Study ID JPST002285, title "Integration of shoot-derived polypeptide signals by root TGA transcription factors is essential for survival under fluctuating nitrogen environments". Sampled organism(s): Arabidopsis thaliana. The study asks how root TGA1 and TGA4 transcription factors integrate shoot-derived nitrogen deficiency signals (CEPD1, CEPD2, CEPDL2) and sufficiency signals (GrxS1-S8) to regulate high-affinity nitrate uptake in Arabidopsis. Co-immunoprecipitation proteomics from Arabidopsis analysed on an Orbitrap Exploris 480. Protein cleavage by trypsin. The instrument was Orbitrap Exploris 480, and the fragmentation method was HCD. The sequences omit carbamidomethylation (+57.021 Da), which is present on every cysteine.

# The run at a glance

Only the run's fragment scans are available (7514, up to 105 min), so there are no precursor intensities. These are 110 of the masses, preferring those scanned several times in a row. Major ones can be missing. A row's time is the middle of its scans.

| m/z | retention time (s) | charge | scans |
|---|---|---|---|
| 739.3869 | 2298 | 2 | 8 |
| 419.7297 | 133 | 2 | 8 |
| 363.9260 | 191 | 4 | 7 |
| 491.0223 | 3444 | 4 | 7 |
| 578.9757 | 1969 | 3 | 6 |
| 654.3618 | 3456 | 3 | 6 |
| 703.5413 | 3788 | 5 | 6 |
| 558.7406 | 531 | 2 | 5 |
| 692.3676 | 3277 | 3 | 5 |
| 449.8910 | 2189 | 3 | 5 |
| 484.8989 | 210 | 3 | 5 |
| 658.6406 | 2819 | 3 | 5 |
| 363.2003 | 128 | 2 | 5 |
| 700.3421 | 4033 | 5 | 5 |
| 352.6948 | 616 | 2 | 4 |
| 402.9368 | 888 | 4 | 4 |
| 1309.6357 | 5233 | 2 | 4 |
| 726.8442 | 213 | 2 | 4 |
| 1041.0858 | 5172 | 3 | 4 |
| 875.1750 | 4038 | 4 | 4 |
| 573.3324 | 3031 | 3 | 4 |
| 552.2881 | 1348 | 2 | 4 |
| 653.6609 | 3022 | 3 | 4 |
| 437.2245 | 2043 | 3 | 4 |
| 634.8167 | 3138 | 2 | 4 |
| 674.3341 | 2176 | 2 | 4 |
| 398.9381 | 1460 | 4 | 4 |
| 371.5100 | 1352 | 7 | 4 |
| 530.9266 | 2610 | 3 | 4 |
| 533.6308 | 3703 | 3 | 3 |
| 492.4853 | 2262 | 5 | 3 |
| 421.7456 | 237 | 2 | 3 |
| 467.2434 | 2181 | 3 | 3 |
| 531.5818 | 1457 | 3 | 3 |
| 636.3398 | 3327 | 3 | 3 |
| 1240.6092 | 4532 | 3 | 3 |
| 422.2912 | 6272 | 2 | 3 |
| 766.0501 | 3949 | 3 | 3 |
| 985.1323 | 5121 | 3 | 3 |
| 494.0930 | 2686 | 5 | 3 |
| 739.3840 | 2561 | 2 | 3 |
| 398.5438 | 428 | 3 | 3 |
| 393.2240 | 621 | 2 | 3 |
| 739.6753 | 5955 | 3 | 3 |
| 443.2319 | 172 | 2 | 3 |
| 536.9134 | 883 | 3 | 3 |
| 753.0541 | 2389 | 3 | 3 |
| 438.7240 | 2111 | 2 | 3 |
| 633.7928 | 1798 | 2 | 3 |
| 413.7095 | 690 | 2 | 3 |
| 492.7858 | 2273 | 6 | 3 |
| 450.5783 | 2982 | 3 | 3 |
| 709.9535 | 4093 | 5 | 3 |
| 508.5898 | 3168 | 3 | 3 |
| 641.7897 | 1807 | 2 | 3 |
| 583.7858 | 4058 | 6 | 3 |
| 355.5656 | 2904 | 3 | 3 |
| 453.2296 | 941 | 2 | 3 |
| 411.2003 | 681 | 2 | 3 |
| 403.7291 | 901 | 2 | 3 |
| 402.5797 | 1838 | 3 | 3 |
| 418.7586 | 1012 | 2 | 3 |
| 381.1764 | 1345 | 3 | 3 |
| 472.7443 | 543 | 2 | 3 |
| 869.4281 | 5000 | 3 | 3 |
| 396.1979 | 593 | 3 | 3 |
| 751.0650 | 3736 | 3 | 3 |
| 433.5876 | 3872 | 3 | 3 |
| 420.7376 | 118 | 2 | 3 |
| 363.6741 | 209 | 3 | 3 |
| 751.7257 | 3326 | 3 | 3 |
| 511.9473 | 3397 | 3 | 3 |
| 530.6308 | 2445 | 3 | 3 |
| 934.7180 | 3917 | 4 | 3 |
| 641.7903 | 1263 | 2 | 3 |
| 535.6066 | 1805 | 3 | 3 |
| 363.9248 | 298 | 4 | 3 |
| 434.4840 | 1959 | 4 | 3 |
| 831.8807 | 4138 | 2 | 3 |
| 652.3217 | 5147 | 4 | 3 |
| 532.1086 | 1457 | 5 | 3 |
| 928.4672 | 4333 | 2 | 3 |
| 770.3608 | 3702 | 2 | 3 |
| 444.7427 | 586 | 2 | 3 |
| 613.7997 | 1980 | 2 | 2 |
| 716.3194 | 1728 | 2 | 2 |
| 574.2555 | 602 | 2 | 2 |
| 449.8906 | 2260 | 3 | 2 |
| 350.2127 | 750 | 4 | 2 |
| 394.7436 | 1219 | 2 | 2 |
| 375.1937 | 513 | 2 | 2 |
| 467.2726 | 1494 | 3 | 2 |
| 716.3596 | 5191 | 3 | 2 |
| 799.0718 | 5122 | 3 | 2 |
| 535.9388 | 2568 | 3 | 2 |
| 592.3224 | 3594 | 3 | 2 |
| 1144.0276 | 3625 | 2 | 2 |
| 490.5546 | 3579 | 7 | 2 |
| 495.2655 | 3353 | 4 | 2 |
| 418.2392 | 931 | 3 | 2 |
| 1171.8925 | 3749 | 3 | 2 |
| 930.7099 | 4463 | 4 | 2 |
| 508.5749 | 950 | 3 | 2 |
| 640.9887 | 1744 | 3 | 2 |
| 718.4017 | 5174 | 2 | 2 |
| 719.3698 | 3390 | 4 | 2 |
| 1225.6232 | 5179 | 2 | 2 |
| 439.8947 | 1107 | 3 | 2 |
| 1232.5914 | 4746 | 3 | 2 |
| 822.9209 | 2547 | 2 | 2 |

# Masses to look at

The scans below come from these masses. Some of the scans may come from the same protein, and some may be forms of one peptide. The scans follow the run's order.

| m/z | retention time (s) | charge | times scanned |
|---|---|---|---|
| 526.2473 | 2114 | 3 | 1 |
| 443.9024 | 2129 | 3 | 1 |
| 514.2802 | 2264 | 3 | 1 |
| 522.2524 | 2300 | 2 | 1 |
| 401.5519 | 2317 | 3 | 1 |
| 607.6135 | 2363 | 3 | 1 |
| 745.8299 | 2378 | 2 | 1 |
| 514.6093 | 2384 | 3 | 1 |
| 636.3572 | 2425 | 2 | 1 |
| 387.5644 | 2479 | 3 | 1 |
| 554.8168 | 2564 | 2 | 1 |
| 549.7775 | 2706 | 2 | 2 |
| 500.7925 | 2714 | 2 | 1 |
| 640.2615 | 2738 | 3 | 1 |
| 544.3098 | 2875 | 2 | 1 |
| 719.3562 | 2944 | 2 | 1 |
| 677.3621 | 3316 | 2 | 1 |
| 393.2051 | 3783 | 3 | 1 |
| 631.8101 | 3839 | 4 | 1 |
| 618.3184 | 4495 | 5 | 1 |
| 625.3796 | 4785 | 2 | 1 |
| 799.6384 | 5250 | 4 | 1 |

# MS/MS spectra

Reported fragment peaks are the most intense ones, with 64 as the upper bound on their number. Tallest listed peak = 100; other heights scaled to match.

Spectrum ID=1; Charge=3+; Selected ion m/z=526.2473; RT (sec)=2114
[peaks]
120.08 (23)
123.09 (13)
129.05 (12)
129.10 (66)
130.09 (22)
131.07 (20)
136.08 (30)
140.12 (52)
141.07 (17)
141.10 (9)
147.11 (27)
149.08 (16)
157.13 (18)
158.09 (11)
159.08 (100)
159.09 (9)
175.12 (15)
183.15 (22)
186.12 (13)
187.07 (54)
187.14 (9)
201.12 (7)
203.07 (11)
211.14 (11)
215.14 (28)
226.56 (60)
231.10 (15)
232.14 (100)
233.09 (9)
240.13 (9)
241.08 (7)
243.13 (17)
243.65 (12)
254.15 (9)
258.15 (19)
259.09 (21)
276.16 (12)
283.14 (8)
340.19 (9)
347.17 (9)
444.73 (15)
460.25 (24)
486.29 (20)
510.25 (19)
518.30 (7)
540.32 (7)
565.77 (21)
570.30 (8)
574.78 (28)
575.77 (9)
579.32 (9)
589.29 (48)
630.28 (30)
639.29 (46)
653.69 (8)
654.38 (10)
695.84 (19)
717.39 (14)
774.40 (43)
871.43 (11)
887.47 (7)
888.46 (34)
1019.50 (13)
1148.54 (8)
Interpreted peaks:
175.12: y1 +R
232.14: y2 +G
347.17: y3 +D
460.25: y4 +L
589.29: y5 +E
717.39: y6 +K
774.40: y7 +G
888.46: y8 +N
444.73: y8++
1019.50: y9 +M
510.25: y9++
1148.54: y10 +E
574.78: y10++
639.29: y11++ +E
695.84: y12++ +I
187.07: b2 +DA
158.09: y1-NH3
871.43: y8-NH3
565.77: y10-H2O++
630.28: y11-H2O++
159.08: a2
186.12: internal GK
215.14: internal IE-CO
231.10: internal EE-CO
240.13: internal KE-H2O
241.08: internal EE-H2O
243.13: internal IE
258.15: internal KE
259.09: internal EE
Peptide matches:
#1 DAIEEMNGKELDGR (0.99)
From: Glycine-rich RNA-binding protein 8 (RBG8, Q03251)

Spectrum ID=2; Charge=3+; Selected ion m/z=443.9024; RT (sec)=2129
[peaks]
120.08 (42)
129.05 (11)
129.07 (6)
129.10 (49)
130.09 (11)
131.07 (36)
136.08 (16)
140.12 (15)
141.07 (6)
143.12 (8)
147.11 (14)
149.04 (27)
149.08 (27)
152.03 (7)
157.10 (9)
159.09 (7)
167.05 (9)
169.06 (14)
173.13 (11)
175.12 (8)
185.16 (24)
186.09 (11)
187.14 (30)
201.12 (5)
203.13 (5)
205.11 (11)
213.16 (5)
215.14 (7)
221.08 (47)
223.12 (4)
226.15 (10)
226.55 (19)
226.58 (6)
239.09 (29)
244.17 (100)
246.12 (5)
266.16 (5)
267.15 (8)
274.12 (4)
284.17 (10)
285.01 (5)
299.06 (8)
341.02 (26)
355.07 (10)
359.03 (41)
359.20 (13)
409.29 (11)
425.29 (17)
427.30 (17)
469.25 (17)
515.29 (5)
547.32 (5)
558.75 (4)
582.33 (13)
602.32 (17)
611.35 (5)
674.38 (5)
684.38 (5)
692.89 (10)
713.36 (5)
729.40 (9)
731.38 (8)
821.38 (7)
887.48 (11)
Interpreted peaks:
147.11: y1 +K
284.17: y2 +H
469.25: y4 +GQ
582.33: y5 +L
729.40: y6 +F
887.48: y8 +GT
186.09: b2 +GQ
129.10: y1-H2O
130.09: y1-NH3
266.16: y2-H2O
267.15: y2-NH3
169.06: b2-NH3
120.08: imm F
Peptide matches:
#1 GQSGLGTFLGQHK (0.99)
From: Filaggrin-like protein (PARCL, Q9C7W1)

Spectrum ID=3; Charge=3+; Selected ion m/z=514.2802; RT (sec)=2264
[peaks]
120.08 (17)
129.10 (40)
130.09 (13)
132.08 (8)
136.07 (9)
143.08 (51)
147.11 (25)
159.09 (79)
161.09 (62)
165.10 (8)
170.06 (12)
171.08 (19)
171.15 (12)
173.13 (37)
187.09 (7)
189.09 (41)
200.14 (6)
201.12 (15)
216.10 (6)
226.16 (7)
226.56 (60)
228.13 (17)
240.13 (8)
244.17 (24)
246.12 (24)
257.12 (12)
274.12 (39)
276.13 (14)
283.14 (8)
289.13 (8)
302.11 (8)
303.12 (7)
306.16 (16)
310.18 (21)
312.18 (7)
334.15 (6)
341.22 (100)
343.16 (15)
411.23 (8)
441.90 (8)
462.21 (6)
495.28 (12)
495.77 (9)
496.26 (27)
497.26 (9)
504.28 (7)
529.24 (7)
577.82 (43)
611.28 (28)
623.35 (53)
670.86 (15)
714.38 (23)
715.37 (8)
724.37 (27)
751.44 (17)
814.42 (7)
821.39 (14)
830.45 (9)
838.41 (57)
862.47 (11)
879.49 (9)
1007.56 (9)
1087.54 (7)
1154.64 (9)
Interpreted peaks:
147.11: y1 +K
244.17: y2 +P
341.22: y3 +P
623.35: y6 +PGQ
312.18: y6++
751.44: y7 +K
879.49: y8 +Q
1007.56: y9 +Q
504.28: y9++
1154.64: y10 +F
577.82: y10++
670.86: y11++ +W
714.38: y12++ +S
201.12: b2 +LS
129.10: y1-H2O
130.09: y1-NH3
226.16: y2-H2O
862.47: y8-NH3
495.77: y9-NH3++
173.13: a2
246.12: internal SW-CO
257.12: internal QQ
274.12: internal SW
276.13: internal FQ
283.14: internal PGQ
411.23: internal QKPG
462.21: internal WFQ
120.08: imm F
159.09: imm W
Peptide matches:
#1 LSWFQQKPGQPPK (0.99)

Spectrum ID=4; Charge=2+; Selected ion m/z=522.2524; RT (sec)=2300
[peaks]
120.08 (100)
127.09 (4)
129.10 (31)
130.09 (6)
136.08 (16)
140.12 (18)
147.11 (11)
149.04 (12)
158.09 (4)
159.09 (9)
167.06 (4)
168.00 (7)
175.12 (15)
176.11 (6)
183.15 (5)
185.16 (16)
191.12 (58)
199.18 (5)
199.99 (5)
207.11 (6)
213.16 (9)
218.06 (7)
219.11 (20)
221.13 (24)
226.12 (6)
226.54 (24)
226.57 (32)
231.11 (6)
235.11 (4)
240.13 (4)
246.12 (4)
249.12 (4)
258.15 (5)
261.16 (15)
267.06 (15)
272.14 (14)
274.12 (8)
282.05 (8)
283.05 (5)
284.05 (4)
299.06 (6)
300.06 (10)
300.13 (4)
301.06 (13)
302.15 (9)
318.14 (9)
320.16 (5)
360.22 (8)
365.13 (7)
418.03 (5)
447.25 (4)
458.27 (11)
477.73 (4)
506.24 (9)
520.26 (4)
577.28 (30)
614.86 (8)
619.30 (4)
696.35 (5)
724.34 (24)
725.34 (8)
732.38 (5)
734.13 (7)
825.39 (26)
Interpreted peaks:
147.11: y1 +K
261.16: y2 +N
360.22: y3 +V
520.26: y4 +C
577.28: y5 +G
724.34: y6 +F
825.39: y7 +T
219.11: b2 +AF
320.16: b3 +T
129.10: y1-H2O
130.09: y1-NH3
477.73: y8-H2O++
302.15: b3-H2O
506.24: b5-H2O
191.12: a2
218.06: internal GC
221.13: internal FT-CO
231.11: internal FT-H2O
249.12: internal FT
365.13: internal FGC
120.08: imm F
Peptide matches:
#1 AFTFGCVNK (0.99)
From: Eukaryotic aspartyl protease family protein (MOJ9.20, F4K5B9)

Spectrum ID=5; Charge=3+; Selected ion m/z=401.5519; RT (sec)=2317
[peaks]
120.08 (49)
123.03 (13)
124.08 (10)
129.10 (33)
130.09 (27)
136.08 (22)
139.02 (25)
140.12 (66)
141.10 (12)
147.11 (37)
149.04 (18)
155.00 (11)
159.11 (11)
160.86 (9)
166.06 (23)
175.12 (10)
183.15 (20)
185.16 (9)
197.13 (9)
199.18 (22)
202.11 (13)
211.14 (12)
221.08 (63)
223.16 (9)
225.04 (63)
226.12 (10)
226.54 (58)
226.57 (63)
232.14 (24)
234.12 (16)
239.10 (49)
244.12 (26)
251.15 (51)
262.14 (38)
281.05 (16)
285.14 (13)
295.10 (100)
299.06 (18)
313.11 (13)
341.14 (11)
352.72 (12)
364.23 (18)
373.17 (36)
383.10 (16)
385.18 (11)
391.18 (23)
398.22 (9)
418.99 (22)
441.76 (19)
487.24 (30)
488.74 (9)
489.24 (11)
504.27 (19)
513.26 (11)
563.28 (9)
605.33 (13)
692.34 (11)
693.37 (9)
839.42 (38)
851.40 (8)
Interpreted peaks:
147.11: y1 +K
262.14: y2 +D
391.18: y3 +E
504.27: y4 +L
692.34: y6 +ST
839.42: y7 +F
488.74: y8++ +H
364.23: b3 +ILH
129.10: y1-H2O
130.09: y1-NH3
373.17: y3-H2O
487.24: y4-NH3
199.18: a2
398.22: internal LHF
120.08: imm F
489.24: y8++ M+1
Peptide matches:
#1 ILHFSTLEDK (0.99)
From: MATH domain-containing protein (AXX17_At5g26290, A0A178UI02)

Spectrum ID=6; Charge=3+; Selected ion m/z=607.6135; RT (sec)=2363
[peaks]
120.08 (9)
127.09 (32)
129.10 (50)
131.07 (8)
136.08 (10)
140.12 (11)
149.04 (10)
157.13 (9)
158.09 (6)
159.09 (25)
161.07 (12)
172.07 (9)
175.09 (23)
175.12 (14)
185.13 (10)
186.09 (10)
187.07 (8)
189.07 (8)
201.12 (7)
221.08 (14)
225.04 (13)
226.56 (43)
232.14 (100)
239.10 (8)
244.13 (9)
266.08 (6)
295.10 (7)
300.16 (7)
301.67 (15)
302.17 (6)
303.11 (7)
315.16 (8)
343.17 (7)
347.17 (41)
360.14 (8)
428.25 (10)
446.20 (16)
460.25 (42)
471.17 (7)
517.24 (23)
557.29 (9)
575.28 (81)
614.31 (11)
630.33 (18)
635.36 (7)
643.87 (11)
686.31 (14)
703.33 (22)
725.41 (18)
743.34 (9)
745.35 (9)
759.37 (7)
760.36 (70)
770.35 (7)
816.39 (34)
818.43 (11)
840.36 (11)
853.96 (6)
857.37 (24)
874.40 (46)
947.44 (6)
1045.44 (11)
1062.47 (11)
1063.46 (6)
Interpreted peaks:
175.12: y1 +R
232.14: y2 +G
347.17: y3 +D
460.25: y4 +L
575.28: y5 +D
703.33: y6 +Q
760.36: y7 +G
874.40: y8 +N
1062.47: y10 +GM
446.20: b4
517.24: b5 +A
630.33: b6 +I
759.37: b7 +E
816.39: b8 +G
947.44: b9 +M
158.09: y1-NH3
686.31: y6-NH3
343.17: y6-H2O++
743.34: y7-NH3
857.37: y8-NH3
1045.44: y10-NH3
175.09: a2
157.13: internal AI-CO
161.07: internal GM-CO
172.07: internal NG
185.13: internal AI
186.09: internal GQ
187.07: internal DA
189.07: internal GM
244.13: internal KD
300.16: internal DAI
303.11: internal GMN
315.16: internal KDA
360.14: internal GMNG
428.25: internal KDAI
Peptide matches:
#1 AMKDAIEGMNGQDLDGR (0.99)
From: Glycine-rich RNA-binding protein 7 (RBG7, Q03250)

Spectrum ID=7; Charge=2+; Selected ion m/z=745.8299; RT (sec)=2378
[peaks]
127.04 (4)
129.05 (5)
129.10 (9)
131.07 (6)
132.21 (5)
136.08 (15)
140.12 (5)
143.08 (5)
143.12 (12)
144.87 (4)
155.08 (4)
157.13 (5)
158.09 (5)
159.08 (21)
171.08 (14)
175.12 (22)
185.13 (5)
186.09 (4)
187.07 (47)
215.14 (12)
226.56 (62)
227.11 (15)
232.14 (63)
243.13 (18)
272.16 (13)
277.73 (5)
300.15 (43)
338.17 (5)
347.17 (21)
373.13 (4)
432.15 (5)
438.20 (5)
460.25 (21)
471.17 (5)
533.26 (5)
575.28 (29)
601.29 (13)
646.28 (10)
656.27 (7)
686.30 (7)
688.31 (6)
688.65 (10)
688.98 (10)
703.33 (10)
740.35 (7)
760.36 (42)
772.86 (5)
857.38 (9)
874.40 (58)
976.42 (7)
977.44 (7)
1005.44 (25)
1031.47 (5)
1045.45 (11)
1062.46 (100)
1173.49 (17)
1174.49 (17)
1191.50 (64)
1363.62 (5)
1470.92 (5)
Against scan 6, this peptide measures about 330.17 Da lighter. The peaks in common include scan 6's y2, y3, y4, y5, y6, y7, y8 and y10. Moved by the same mass: that scan's b5 to 187.07 (b2 here), b6 to 300.15 (b3 here).
Interpreted peaks:
175.12: y1 +R
232.14: y2 +G
347.17: y3 +D
460.25: y4 +L
575.28: y5 +D
703.33: y6 +Q
760.36: y7 +G
874.40: y8 +N
1005.44: y9 +M
1062.46: y10 +G
1191.50: y11 +E
688.31: y13++ +AI
187.07: b2 +DA
300.15: b3 +I
158.09: y1-NH3
857.38: y8-NH3
1173.49: y11-H2O
1174.49: y11-NH3
159.08: a2
272.16: a3
157.13: internal AI-CO
185.13: internal AI
186.09: internal GQ
215.14: internal IE-CO
243.13: internal IE
Peptide matches:
#1 DAIEGMNGQDLDGR (0.99)
From: Glycine-rich RNA-binding protein 7 (RBG7, Q03250)

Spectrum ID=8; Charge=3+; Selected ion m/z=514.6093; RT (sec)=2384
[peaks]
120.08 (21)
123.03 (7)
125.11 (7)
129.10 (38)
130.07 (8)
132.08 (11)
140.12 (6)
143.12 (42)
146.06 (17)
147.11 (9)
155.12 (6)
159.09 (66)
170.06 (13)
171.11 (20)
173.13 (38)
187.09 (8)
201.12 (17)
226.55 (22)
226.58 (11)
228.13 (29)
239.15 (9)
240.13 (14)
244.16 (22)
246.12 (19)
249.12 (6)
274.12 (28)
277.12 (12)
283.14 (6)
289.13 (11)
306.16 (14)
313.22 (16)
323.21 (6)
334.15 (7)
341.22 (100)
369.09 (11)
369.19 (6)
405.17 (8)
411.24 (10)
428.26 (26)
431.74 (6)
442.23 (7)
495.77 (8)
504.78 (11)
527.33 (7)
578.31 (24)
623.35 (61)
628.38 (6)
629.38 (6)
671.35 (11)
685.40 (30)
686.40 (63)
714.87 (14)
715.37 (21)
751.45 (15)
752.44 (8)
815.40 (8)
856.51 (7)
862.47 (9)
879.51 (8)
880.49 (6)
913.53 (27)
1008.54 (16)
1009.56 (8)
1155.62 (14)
Compared with scan 3, the neutral mass is about 0.99 Da heavier. The peaks in common include scan 3's b2, y1, y2, y3, y6, y7 and y8. Moved by the same mass, divided by the ion's charge: scan 3's y9 to 1008.54, y9++ to 504.78, y10 to 1155.62, y10++ to 578.31, y11++ to 671.35.
Interpreted peaks:
147.11: y1 +K
244.16: y2 +P
341.22: y3 +P
171.11: y3++
623.35: y6 +PGQ
751.45: y7 +K
879.51: y8 +Q
1008.54: y9 +Q[Deamidated]
504.78: y9++
1155.62: y10 +F
578.31: y10++
671.35: y11++ +W
714.87: y12++ +S
201.12: b2 +LS
129.10: y1-H2O
323.21: y3-H2O
862.47: y8-NH3
431.74: y8-NH3++
369.19: b3-H2O
173.13: a2
246.12: internal SW-CO
249.12: internal FQ[Deamidated]-CO
274.12: internal SW
277.12: internal FQ[Deamidated]
283.14: internal PGQ
306.16: internal WF-CO
334.15: internal WF
405.17: internal FQ[Deamidated]Q
411.24: internal QKPG
120.08: imm F
159.09: imm W
715.37: y12++ M+1
Peptide matches:
#1 LSWFQ[Deamidated]QKPGQPPK (0.65)
#2 LSWFQQ[Deamidated]KPGQPPK (0.30)
Same sequence; the site is what is uncertain.

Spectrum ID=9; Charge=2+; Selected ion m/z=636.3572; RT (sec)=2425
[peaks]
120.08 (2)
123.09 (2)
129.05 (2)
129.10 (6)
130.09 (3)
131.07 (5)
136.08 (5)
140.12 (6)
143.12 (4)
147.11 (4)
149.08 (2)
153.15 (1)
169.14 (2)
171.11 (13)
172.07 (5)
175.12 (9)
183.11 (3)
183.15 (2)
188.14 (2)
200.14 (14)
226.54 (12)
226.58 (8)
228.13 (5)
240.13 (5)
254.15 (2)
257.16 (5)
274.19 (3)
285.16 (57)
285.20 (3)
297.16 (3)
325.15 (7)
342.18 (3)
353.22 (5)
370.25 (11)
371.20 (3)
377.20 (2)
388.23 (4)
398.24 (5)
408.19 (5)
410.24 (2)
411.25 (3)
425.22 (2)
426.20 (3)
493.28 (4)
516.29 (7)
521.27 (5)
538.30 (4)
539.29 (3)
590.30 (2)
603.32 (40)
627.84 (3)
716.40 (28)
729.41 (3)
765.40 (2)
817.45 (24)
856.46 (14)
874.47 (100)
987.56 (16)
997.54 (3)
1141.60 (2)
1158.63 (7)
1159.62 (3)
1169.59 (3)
Interpreted peaks:
175.12: y1 +R
274.19: y2 +V
388.23: y3 +N
516.29: y4 +Q
603.32: y5 +S
716.40: y6 +I
817.45: y7 +T
874.47: y8 +G
987.56: y9 +L
171.11: b2 +LG
285.16: b3 +N
398.24: b4 +L
856.46: y8-H2O
1141.60: y11-NH3
538.30: b6-H2O
539.29: b6-NH3
143.12: a2
257.16: a3
370.25: a4
627.84: precursor-NH3++
172.07: internal GN
200.14: internal NL-CO
228.13: internal NL
342.18: internal QNV
Peptide matches:
#1 LGNLGTISQNVR (0.99)
From: Protein TEEBE (TEB, O22940)

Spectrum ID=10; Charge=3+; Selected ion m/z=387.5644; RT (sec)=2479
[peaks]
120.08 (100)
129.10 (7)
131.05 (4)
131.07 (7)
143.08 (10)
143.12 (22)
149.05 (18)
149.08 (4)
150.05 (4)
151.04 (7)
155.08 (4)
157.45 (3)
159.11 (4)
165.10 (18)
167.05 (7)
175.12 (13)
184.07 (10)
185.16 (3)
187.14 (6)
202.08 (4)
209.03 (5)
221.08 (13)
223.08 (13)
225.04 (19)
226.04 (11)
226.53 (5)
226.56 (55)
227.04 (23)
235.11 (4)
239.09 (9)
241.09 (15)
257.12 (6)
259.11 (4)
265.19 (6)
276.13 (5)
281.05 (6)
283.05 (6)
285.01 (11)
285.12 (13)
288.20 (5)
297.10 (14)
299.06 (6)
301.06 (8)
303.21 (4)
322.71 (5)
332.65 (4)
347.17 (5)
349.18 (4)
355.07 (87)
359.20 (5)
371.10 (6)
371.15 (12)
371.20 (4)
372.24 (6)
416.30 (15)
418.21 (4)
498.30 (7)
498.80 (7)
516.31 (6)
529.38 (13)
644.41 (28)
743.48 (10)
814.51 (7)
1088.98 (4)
Interpreted peaks:
303.21: y2 +RK
416.30: y3 +L
529.38: y4 +I
265.19: y4++
644.41: y5 +D
322.71: y5++
743.48: y6 +V
372.24: y6++
814.51: y7 +A
276.13: b2 +FQ
347.17: b3 +A
418.21: b4 +A
129.10: y1-H2O
498.30: y9-H2O++
498.80: y9-NH3++
259.11: b2-NH3
120.08: imm F
Peptide matches:
#1 FQAAVDILRK (0.99)
From: Probable ATP synthase 24 kDa subunit, mitochondrial (At2g21870, Q9SJ12)

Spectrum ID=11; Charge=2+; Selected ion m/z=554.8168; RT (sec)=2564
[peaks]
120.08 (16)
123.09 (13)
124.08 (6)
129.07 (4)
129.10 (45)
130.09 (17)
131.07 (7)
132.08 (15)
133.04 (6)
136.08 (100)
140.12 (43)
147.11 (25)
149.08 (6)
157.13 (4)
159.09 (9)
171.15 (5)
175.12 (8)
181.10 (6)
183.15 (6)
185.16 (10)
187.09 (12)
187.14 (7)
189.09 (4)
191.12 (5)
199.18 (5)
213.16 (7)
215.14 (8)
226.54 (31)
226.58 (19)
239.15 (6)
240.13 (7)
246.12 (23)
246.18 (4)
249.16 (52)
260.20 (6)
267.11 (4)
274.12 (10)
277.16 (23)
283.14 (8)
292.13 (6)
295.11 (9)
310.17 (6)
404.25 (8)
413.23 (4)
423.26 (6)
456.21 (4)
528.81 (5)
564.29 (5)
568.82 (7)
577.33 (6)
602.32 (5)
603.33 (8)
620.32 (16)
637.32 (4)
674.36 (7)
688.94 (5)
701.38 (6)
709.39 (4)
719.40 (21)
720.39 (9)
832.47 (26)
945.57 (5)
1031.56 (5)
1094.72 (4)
Interpreted peaks:
147.11: y1 +K
246.18: y2 +V
404.25: y4 +GT
620.32: y6 +TD
719.40: y7 +V
832.47: y8 +I
945.57: y9 +L
277.16: b2 +YL
129.10: y1-H2O
130.09: y1-NH3
602.32: y6-H2O
701.38: y7-H2O
249.16: a2
136.08: imm Y
Peptide matches:
#1 YLIVTDGTVK (0.99)
From: MATH domain-containing protein (AXX17_At5g26290, A0A178UI02)

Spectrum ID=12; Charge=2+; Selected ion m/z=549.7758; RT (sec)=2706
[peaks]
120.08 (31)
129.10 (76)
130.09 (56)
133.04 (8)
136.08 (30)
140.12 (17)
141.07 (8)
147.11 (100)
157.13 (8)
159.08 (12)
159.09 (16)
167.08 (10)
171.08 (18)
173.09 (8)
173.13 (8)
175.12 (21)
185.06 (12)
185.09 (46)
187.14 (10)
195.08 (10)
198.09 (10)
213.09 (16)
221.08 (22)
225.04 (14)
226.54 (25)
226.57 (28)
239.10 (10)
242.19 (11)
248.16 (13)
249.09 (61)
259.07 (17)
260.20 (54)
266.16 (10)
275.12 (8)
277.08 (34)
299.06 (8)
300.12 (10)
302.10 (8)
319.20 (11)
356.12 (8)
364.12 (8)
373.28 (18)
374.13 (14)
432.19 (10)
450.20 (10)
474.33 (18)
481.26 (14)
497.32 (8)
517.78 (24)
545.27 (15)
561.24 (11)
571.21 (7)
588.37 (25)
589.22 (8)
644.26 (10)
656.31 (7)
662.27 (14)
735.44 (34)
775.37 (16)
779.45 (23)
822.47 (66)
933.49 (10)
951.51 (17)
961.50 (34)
Interpreted peaks:
147.11: y1 +K
260.20: y2 +L
373.28: y3 +L
474.33: y4 +T
588.37: y5 +N
735.44: y6 +F
822.47: y7 +S
951.51: y8 +E
277.08: b2 +M[Oxidation]E
364.12: b3 +S
129.10: y1-H2O
130.09: y1-NH3
242.19: y2-H2O
213.09: b2-CH4SO
259.07: b2-H2O
300.12: b3-CH4SO
662.27: b6-CH4SO
249.09: a2
517.78: precursor-CH4SO++
450.20: internal SFNT
120.08: imm F
Peptide matches:
#1 M[Oxidation]ESFNTLLK (0.99)
From: MATH domain-containing protein (At3g20370, A0A384KW99)

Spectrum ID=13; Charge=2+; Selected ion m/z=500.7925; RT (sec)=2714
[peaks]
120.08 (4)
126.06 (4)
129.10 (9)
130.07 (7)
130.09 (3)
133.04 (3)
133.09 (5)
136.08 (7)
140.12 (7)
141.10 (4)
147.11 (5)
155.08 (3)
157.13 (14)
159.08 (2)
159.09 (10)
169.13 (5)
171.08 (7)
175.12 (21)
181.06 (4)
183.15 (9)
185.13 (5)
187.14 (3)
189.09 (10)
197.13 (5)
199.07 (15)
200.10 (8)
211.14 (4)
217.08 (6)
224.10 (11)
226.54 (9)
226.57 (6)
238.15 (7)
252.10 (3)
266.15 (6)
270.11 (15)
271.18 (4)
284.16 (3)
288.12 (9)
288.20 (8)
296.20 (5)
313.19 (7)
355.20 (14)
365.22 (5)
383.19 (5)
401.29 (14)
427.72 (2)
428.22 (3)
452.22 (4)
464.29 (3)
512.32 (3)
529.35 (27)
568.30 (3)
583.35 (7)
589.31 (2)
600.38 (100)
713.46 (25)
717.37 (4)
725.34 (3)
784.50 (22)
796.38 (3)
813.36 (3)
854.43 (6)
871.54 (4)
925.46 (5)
Interpreted peaks:
175.12: y1 +R
288.20: y2 +I
401.29: y3 +I
529.35: y4 +Q
600.38: y5 +A
713.46: y6 +I
784.50: y7 +A
871.54: y8 +S
217.08: b2 +ES
288.12: b3 +A
271.18: y2-NH3
512.32: y4-NH3
583.35: y5-NH3
199.07: b2-H2O
270.11: b3-H2O
383.19: b4-H2O
189.09: a2
157.13: internal AI-CO
159.08: internal SA
185.13: internal AI
200.10: internal AQ
313.19: internal IAQ
Peptide matches:
#1 ESAIAQIIR (0.99)
From: Protein TEEBE (TEB, O22940)

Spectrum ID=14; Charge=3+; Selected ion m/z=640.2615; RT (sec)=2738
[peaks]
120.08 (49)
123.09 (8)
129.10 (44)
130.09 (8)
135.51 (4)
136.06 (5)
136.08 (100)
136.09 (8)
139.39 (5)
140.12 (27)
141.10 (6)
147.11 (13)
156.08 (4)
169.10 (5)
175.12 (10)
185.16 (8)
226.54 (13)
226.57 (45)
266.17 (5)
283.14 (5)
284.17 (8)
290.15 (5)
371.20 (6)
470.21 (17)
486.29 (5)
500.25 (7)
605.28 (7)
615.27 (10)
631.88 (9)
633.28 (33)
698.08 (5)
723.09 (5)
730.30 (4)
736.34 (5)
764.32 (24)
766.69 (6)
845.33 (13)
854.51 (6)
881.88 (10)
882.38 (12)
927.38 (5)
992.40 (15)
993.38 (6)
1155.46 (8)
Interpreted peaks:
147.11: y1 +K
284.17: y2 +H
371.20: y3 +S
500.25: y4 +E
615.27: y5 +D
730.30: y6 +D
845.33: y7 +D
992.40: y8 +F
1155.46: y9 +Y
470.21: b5
633.28: b6 +Y
764.32: b7 +M
927.38: b8 +Y
129.10: y1-H2O
130.09: y1-NH3
605.28: a6
120.08: imm F
136.08: imm Y
Peptide matches:
#1 HGGFAYMYFDDDESHK (0.99)
From: Ammonium transporter 1 member 1 (AMT1-1, P54144)

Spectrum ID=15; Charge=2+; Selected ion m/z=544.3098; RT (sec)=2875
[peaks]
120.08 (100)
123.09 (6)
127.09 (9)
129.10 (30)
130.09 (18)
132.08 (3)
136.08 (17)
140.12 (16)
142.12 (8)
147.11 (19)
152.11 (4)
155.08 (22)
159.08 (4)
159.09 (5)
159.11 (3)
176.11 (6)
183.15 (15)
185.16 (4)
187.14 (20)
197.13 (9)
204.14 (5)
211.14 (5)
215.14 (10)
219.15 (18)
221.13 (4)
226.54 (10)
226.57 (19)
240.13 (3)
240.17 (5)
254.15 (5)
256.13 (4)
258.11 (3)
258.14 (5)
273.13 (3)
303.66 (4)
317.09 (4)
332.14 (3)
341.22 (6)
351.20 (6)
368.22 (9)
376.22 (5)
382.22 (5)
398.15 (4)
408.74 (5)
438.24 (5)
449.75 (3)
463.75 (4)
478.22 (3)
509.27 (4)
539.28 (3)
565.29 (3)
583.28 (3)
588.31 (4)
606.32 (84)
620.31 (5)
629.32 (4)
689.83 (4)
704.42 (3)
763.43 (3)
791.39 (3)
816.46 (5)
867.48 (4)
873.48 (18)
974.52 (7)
Interpreted peaks:
147.11: y1 +K
204.14: y2 +G
351.20: y3 +F
438.24: y4 +S
509.27: y5 +A
606.32: y6 +P
303.66: y6++
816.46: y8 +PI
408.74: y8++
873.48: y9 +G
974.52: y10 +T
215.14: b2 +LT
129.10: y1-H2O
130.09: y1-NH3
588.31: y6-H2O
197.13: b2-H2O
254.15: b3-H2O
187.14: a2
127.09: internal GP-CO
155.08: internal GP
159.08: internal TG
183.15: internal PI-CO
211.14: internal PI
256.13: internal TGP
120.08: imm F
Peptide matches:
#1 LTGPIPASFGK (0.99)
From: Leucine-rich repeat-containing N-terminal plant-type domain-containing protein (At5g12940, A0A5S9Y5U7)

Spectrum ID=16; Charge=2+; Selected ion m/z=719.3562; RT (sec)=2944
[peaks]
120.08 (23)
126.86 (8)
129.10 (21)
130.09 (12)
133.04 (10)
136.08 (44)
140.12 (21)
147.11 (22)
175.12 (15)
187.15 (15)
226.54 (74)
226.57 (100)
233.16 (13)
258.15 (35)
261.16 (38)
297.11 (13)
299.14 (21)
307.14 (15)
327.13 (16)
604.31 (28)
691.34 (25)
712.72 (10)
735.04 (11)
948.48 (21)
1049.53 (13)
Interpreted peaks:
147.11: y1 +K
307.14: y2 +C
604.31: y5 +PSI
691.34: y6 +S
948.48: y9 +GSI
1049.53: y10 +T
258.15: b3 +SGL
129.10: y1-H2O
130.09: y1-NH3
133.04: imm C(cam)
Peptide matches:
#1 SGLMTGSISPSICK (0.99)
From: Leucine-rich repeat-containing N-terminal plant-type domain-containing protein (At5g12940, A0A5S9Y5U7)

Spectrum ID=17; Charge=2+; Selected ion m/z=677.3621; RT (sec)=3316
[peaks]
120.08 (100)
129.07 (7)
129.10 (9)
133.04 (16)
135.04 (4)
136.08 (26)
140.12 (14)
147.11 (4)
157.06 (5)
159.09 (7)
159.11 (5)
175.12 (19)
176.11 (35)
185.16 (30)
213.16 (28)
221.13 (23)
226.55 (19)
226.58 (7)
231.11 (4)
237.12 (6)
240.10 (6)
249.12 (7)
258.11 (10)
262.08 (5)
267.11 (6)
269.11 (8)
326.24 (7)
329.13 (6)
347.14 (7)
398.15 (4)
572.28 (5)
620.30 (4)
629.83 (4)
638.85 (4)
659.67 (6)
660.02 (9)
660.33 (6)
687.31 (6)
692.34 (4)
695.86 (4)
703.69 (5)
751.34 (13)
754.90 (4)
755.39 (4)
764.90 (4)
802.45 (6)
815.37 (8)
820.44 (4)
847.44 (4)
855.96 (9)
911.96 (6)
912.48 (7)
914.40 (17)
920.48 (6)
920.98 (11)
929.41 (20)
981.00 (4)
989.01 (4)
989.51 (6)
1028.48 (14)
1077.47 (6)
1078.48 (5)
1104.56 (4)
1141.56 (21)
Interpreted peaks:
175.12: y1 +R
572.28: y4 +SFY
687.31: y5 +D
815.37: y6 +Q
929.41: y7 +N
1028.48: y8 +V
1141.56: y9 +L
213.16: b2 +IV
326.24: b3 +L
185.16: a2
120.08: imm F
136.08: imm Y
Peptide matches:
#1 IVLVNQDSFYR (0.99)
From: Uridine/cytidine kinase UKL1, chloroplastic (UKL2, Q9LK34)

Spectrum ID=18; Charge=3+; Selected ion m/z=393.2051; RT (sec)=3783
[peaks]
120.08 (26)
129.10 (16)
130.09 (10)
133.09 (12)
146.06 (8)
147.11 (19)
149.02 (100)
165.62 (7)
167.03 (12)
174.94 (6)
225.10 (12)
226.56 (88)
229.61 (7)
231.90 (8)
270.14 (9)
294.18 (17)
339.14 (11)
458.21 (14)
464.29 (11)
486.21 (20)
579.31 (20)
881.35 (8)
Interpreted peaks:
147.11: y1 +K
294.18: y2 +F
464.29: y4 +GL
579.31: y5 +D
225.10: b2 +SH
339.14: b4 +GG
486.21: b5 +F
129.10: y1-H2O
130.09: y1-NH3
458.21: a5
120.08: imm F
Peptide matches:
#1 SHGGFLDGLFK (0.99)
From: Filaggrin-like protein (PARCL, Q9C7W1)

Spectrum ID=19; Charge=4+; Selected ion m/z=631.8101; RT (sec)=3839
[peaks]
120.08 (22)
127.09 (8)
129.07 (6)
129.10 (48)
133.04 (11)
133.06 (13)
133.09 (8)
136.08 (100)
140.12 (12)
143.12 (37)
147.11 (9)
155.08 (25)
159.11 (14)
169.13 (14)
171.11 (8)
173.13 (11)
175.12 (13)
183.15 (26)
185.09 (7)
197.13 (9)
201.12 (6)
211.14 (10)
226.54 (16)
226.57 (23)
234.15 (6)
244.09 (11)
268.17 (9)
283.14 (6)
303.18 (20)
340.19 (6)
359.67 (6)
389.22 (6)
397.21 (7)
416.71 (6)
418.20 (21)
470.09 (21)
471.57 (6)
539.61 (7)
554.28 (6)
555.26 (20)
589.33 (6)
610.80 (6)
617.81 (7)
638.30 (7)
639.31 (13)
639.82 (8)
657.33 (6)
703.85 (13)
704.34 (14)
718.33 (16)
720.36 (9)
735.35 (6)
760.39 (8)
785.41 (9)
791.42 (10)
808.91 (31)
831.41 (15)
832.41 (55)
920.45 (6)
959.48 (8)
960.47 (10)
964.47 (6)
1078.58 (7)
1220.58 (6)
Interpreted peaks:
638.30: y4
735.35: y5 +P
832.41: y6 +P
416.71: y6++
703.85: y11++
760.39: y12++ +I
808.91: y13++ +P
539.61: y13+++
244.09: b2 +DQ
718.33: y5-NH3
359.67: y5-NH3++
340.19: internal PIE
389.22: internal PYK
397.21: internal PIEG
554.28: internal PHYR
136.08: imm Y
Peptide matches:
#1 DQSDYVSIPIEGPYKPPHYRY (0.90)
From: Adenosylhomocysteinase 1 (SAHH1, O23255)

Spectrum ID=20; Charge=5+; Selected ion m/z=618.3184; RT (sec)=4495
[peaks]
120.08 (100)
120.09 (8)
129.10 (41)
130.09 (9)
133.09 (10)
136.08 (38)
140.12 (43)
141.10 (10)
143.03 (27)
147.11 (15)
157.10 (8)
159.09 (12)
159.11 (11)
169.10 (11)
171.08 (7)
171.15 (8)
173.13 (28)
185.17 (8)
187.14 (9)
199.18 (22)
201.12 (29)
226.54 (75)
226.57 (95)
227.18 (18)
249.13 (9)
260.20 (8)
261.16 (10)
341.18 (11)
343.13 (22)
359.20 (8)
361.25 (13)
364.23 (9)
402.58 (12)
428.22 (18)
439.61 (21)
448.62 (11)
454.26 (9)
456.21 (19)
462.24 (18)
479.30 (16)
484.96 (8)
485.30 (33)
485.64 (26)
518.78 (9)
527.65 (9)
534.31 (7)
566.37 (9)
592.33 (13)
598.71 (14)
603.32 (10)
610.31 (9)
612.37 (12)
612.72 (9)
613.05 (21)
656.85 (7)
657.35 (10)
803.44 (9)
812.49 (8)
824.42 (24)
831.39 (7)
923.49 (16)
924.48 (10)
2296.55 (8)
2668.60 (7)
Interpreted peaks:
147.11: y1 +K
824.42: y6
923.49: y7 +V
462.24: y7++
518.78: y8++ +L
592.33: y9++ +F
656.85: y10++ +E
227.18: b2 +IL
364.23: b3 +H
129.10: y1-H2O
130.09: y1-NH3
199.18: a2
120.08: imm F
136.08: imm Y
159.09: imm W
657.35: y10++ M+1
Peptide matches:
#1 ILHFSTLEDKVYQSNEFLVGDRYWK (0.90)
From: MATH domain-containing protein (AXX17_At5g26290, A0A178UI02)

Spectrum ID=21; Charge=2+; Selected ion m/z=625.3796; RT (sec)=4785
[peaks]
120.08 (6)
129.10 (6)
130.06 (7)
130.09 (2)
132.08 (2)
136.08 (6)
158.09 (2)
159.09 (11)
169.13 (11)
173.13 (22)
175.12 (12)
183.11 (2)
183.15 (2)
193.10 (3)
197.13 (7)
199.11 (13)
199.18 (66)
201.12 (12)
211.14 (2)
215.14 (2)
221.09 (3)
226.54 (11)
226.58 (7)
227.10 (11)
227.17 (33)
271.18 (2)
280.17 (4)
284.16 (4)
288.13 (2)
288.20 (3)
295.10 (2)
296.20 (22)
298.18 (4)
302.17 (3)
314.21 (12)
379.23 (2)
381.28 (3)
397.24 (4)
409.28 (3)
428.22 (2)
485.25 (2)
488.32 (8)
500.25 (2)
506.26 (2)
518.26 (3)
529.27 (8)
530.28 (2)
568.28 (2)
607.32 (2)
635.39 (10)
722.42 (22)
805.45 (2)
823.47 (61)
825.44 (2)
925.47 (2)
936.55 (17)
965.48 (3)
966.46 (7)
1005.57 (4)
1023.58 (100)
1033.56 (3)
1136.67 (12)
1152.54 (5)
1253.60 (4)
Interpreted peaks:
175.12: y1 +R
288.20: y2 +I
488.32: y4 +SI
635.39: y5 +F
722.42: y6 +S
823.47: y7 +T
936.55: y8 +I
1023.58: y9 +S
1136.67: y10 +L
227.17: b2 +IL
314.21: b3 +S
158.09: y1-NH3
271.18: y2-NH3
805.45: y7-H2O
1005.57: y9-H2O
296.20: b3-H2O
409.28: b4-H2O
199.18: a2
173.13: internal LS-CO
183.11: internal LS-H2O
197.13: internal IT-H2O
201.12: internal LS
215.14: internal IT
284.16: internal SIT-H2O
302.17: internal SIT
120.08: imm F
Peptide matches:
#1 ILSITSFSIIR (0.99)
From: MATH domain-containing protein (AXX17_At5g26290, A0A178UI02)

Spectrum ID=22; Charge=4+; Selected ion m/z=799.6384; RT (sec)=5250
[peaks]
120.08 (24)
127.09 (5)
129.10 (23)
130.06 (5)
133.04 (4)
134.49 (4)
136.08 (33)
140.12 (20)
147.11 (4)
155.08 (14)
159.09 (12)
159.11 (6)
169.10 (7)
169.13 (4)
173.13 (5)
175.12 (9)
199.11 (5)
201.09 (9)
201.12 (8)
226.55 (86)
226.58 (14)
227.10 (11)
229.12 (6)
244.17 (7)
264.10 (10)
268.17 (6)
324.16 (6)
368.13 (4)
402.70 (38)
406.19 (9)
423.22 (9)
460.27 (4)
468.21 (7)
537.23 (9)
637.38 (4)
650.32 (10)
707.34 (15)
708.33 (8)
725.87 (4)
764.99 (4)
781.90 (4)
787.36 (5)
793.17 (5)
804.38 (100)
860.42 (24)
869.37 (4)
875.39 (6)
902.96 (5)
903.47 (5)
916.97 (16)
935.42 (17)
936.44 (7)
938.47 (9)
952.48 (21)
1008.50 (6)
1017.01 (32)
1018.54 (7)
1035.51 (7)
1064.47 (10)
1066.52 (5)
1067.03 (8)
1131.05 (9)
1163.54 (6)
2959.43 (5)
Interpreted peaks:
175.12: y1 +R
406.19: y3 +AC
537.23: y4 +M
650.32: y5 +L
707.34: y6 +G
804.38: y7 +P
402.70: y7++
935.42: y8 +M
468.21: y8++
1064.47: y9 +E
1163.54: y10 +V
875.39: b8
860.42: b15++
916.97: b16++ +L
952.48: b17++ +A
1017.01: b18++ +E
1066.52: b19++ +V
1131.05: b20++ +E
787.36: y7-NH3
1008.50: b18-NH3++
127.09: internal PG-CO
155.08: internal PG
201.09: internal AE
201.12: internal EV-CO
229.12: internal EV
268.17: internal PGL
120.08: imm F
133.04: imm C(cam)
Peptide matches:
#1 VKDMSQADFGRLELELAEVEMPGLMACR (0.90)
From: Adenosylhomocysteinase 1 (SAHH1, O23255)

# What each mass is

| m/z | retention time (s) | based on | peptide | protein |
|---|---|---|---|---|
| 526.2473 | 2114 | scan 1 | DAIEEMNGKELDGR | RBG8 |
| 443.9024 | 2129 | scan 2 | GQSGLGTFLGQHK | PARCL |
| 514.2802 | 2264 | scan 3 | LSWFQQKPGQPPK | - |
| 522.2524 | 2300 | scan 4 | AFTFGCVNK | MOJ9.20 |
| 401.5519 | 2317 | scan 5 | ILHFSTLEDK | MATH domain-containing protein (A0A178UI02) |
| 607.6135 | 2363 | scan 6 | AMKDAIEGMNGQDLDGR | RBG7 |
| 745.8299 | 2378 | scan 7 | DAIEGMNGQDLDGR | RBG7 |
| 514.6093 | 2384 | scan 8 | LSWFQ[Deamidated]QKPGQPPK (site uncertain) | - |
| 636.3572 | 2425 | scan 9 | LGNLGTISQNVR | TEB |
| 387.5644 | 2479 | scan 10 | FQAAVDILRK | At2g21870 |
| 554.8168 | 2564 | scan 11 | YLIVTDGTVK | MATH domain-containing protein (A0A178UI02) |
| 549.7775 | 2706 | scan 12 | M[Oxidation]ESFNTLLK | MATH domain-containing protein (A0A384KW99) |
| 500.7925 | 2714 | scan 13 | ESAIAQIIR | TEB |
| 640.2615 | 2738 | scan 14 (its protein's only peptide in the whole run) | HGGFAYMYFDDDESHK | AMT1-1 (rests on one peptide) |
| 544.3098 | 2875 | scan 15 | LTGPIPASFGK | Leucine-rich repeat-containing N-terminal plant-type domain-containing protein (A0A5S9Y5U7) |
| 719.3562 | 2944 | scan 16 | SGLMTGSISPSICK | Leucine-rich repeat-containing N-terminal plant-type domain-containing protein (A0A5S9Y5U7) |
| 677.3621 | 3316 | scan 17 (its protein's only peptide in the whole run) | IVLVNQDSFYR | UKL2 (rests on one peptide) |
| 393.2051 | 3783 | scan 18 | SHGGFLDGLFK | PARCL |
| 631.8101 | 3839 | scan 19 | DQSDYVSIPIEGPYKPPHYRY | SAHH1 |
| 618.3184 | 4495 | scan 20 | ILHFSTLEDKVYQSNEFLVGDRYWK | MATH domain-containing protein (A0A178UI02) |
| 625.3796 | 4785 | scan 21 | ILSITSFSIIR | MATH domain-containing protein (A0A178UI02) |
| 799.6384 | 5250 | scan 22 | VKDMSQADFGRLELELAEVEMPGLMACR | SAHH1 |

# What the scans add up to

- Scans 2 and 18: 2 peptides of Filaggrin-like protein (PARCL, Q9C7W1). These scans cover residues 77-87 and 94-106 of its 178 residues.
- Scans 5, 11, 20 and 21: 4 peptides of MATH domain-containing protein (AXX17_At5g26290, A0A178UI02). These scans cover residues 62-72, 142-151 and 217-241 of its 342 residues.
- Scans 6 and 7: 2 peptides of Glycine-rich RNA-binding protein 7 (RBG7, Q03250). These scans cover residues 61-77 of its 176 residues.
- Scans 9 and 13: 2 peptides of Protein TEEBE (TEB, O22940). These scans cover residues 93-104 and 268-276 of its 370 residues.
- Scans 15 and 16: 2 peptides of Leucine-rich repeat-containing N-terminal plant-type domain-containing protein (At5g12940, A0A5S9Y5U7). These scans cover residues 94-107 and 242-252 of its 371 residues.
- Scans 19 and 22: 2 peptides of Adenosylhomocysteinase 1 (SAHH1, O23255). These scans cover residues 16-43 and 465-485 of its 485 residues.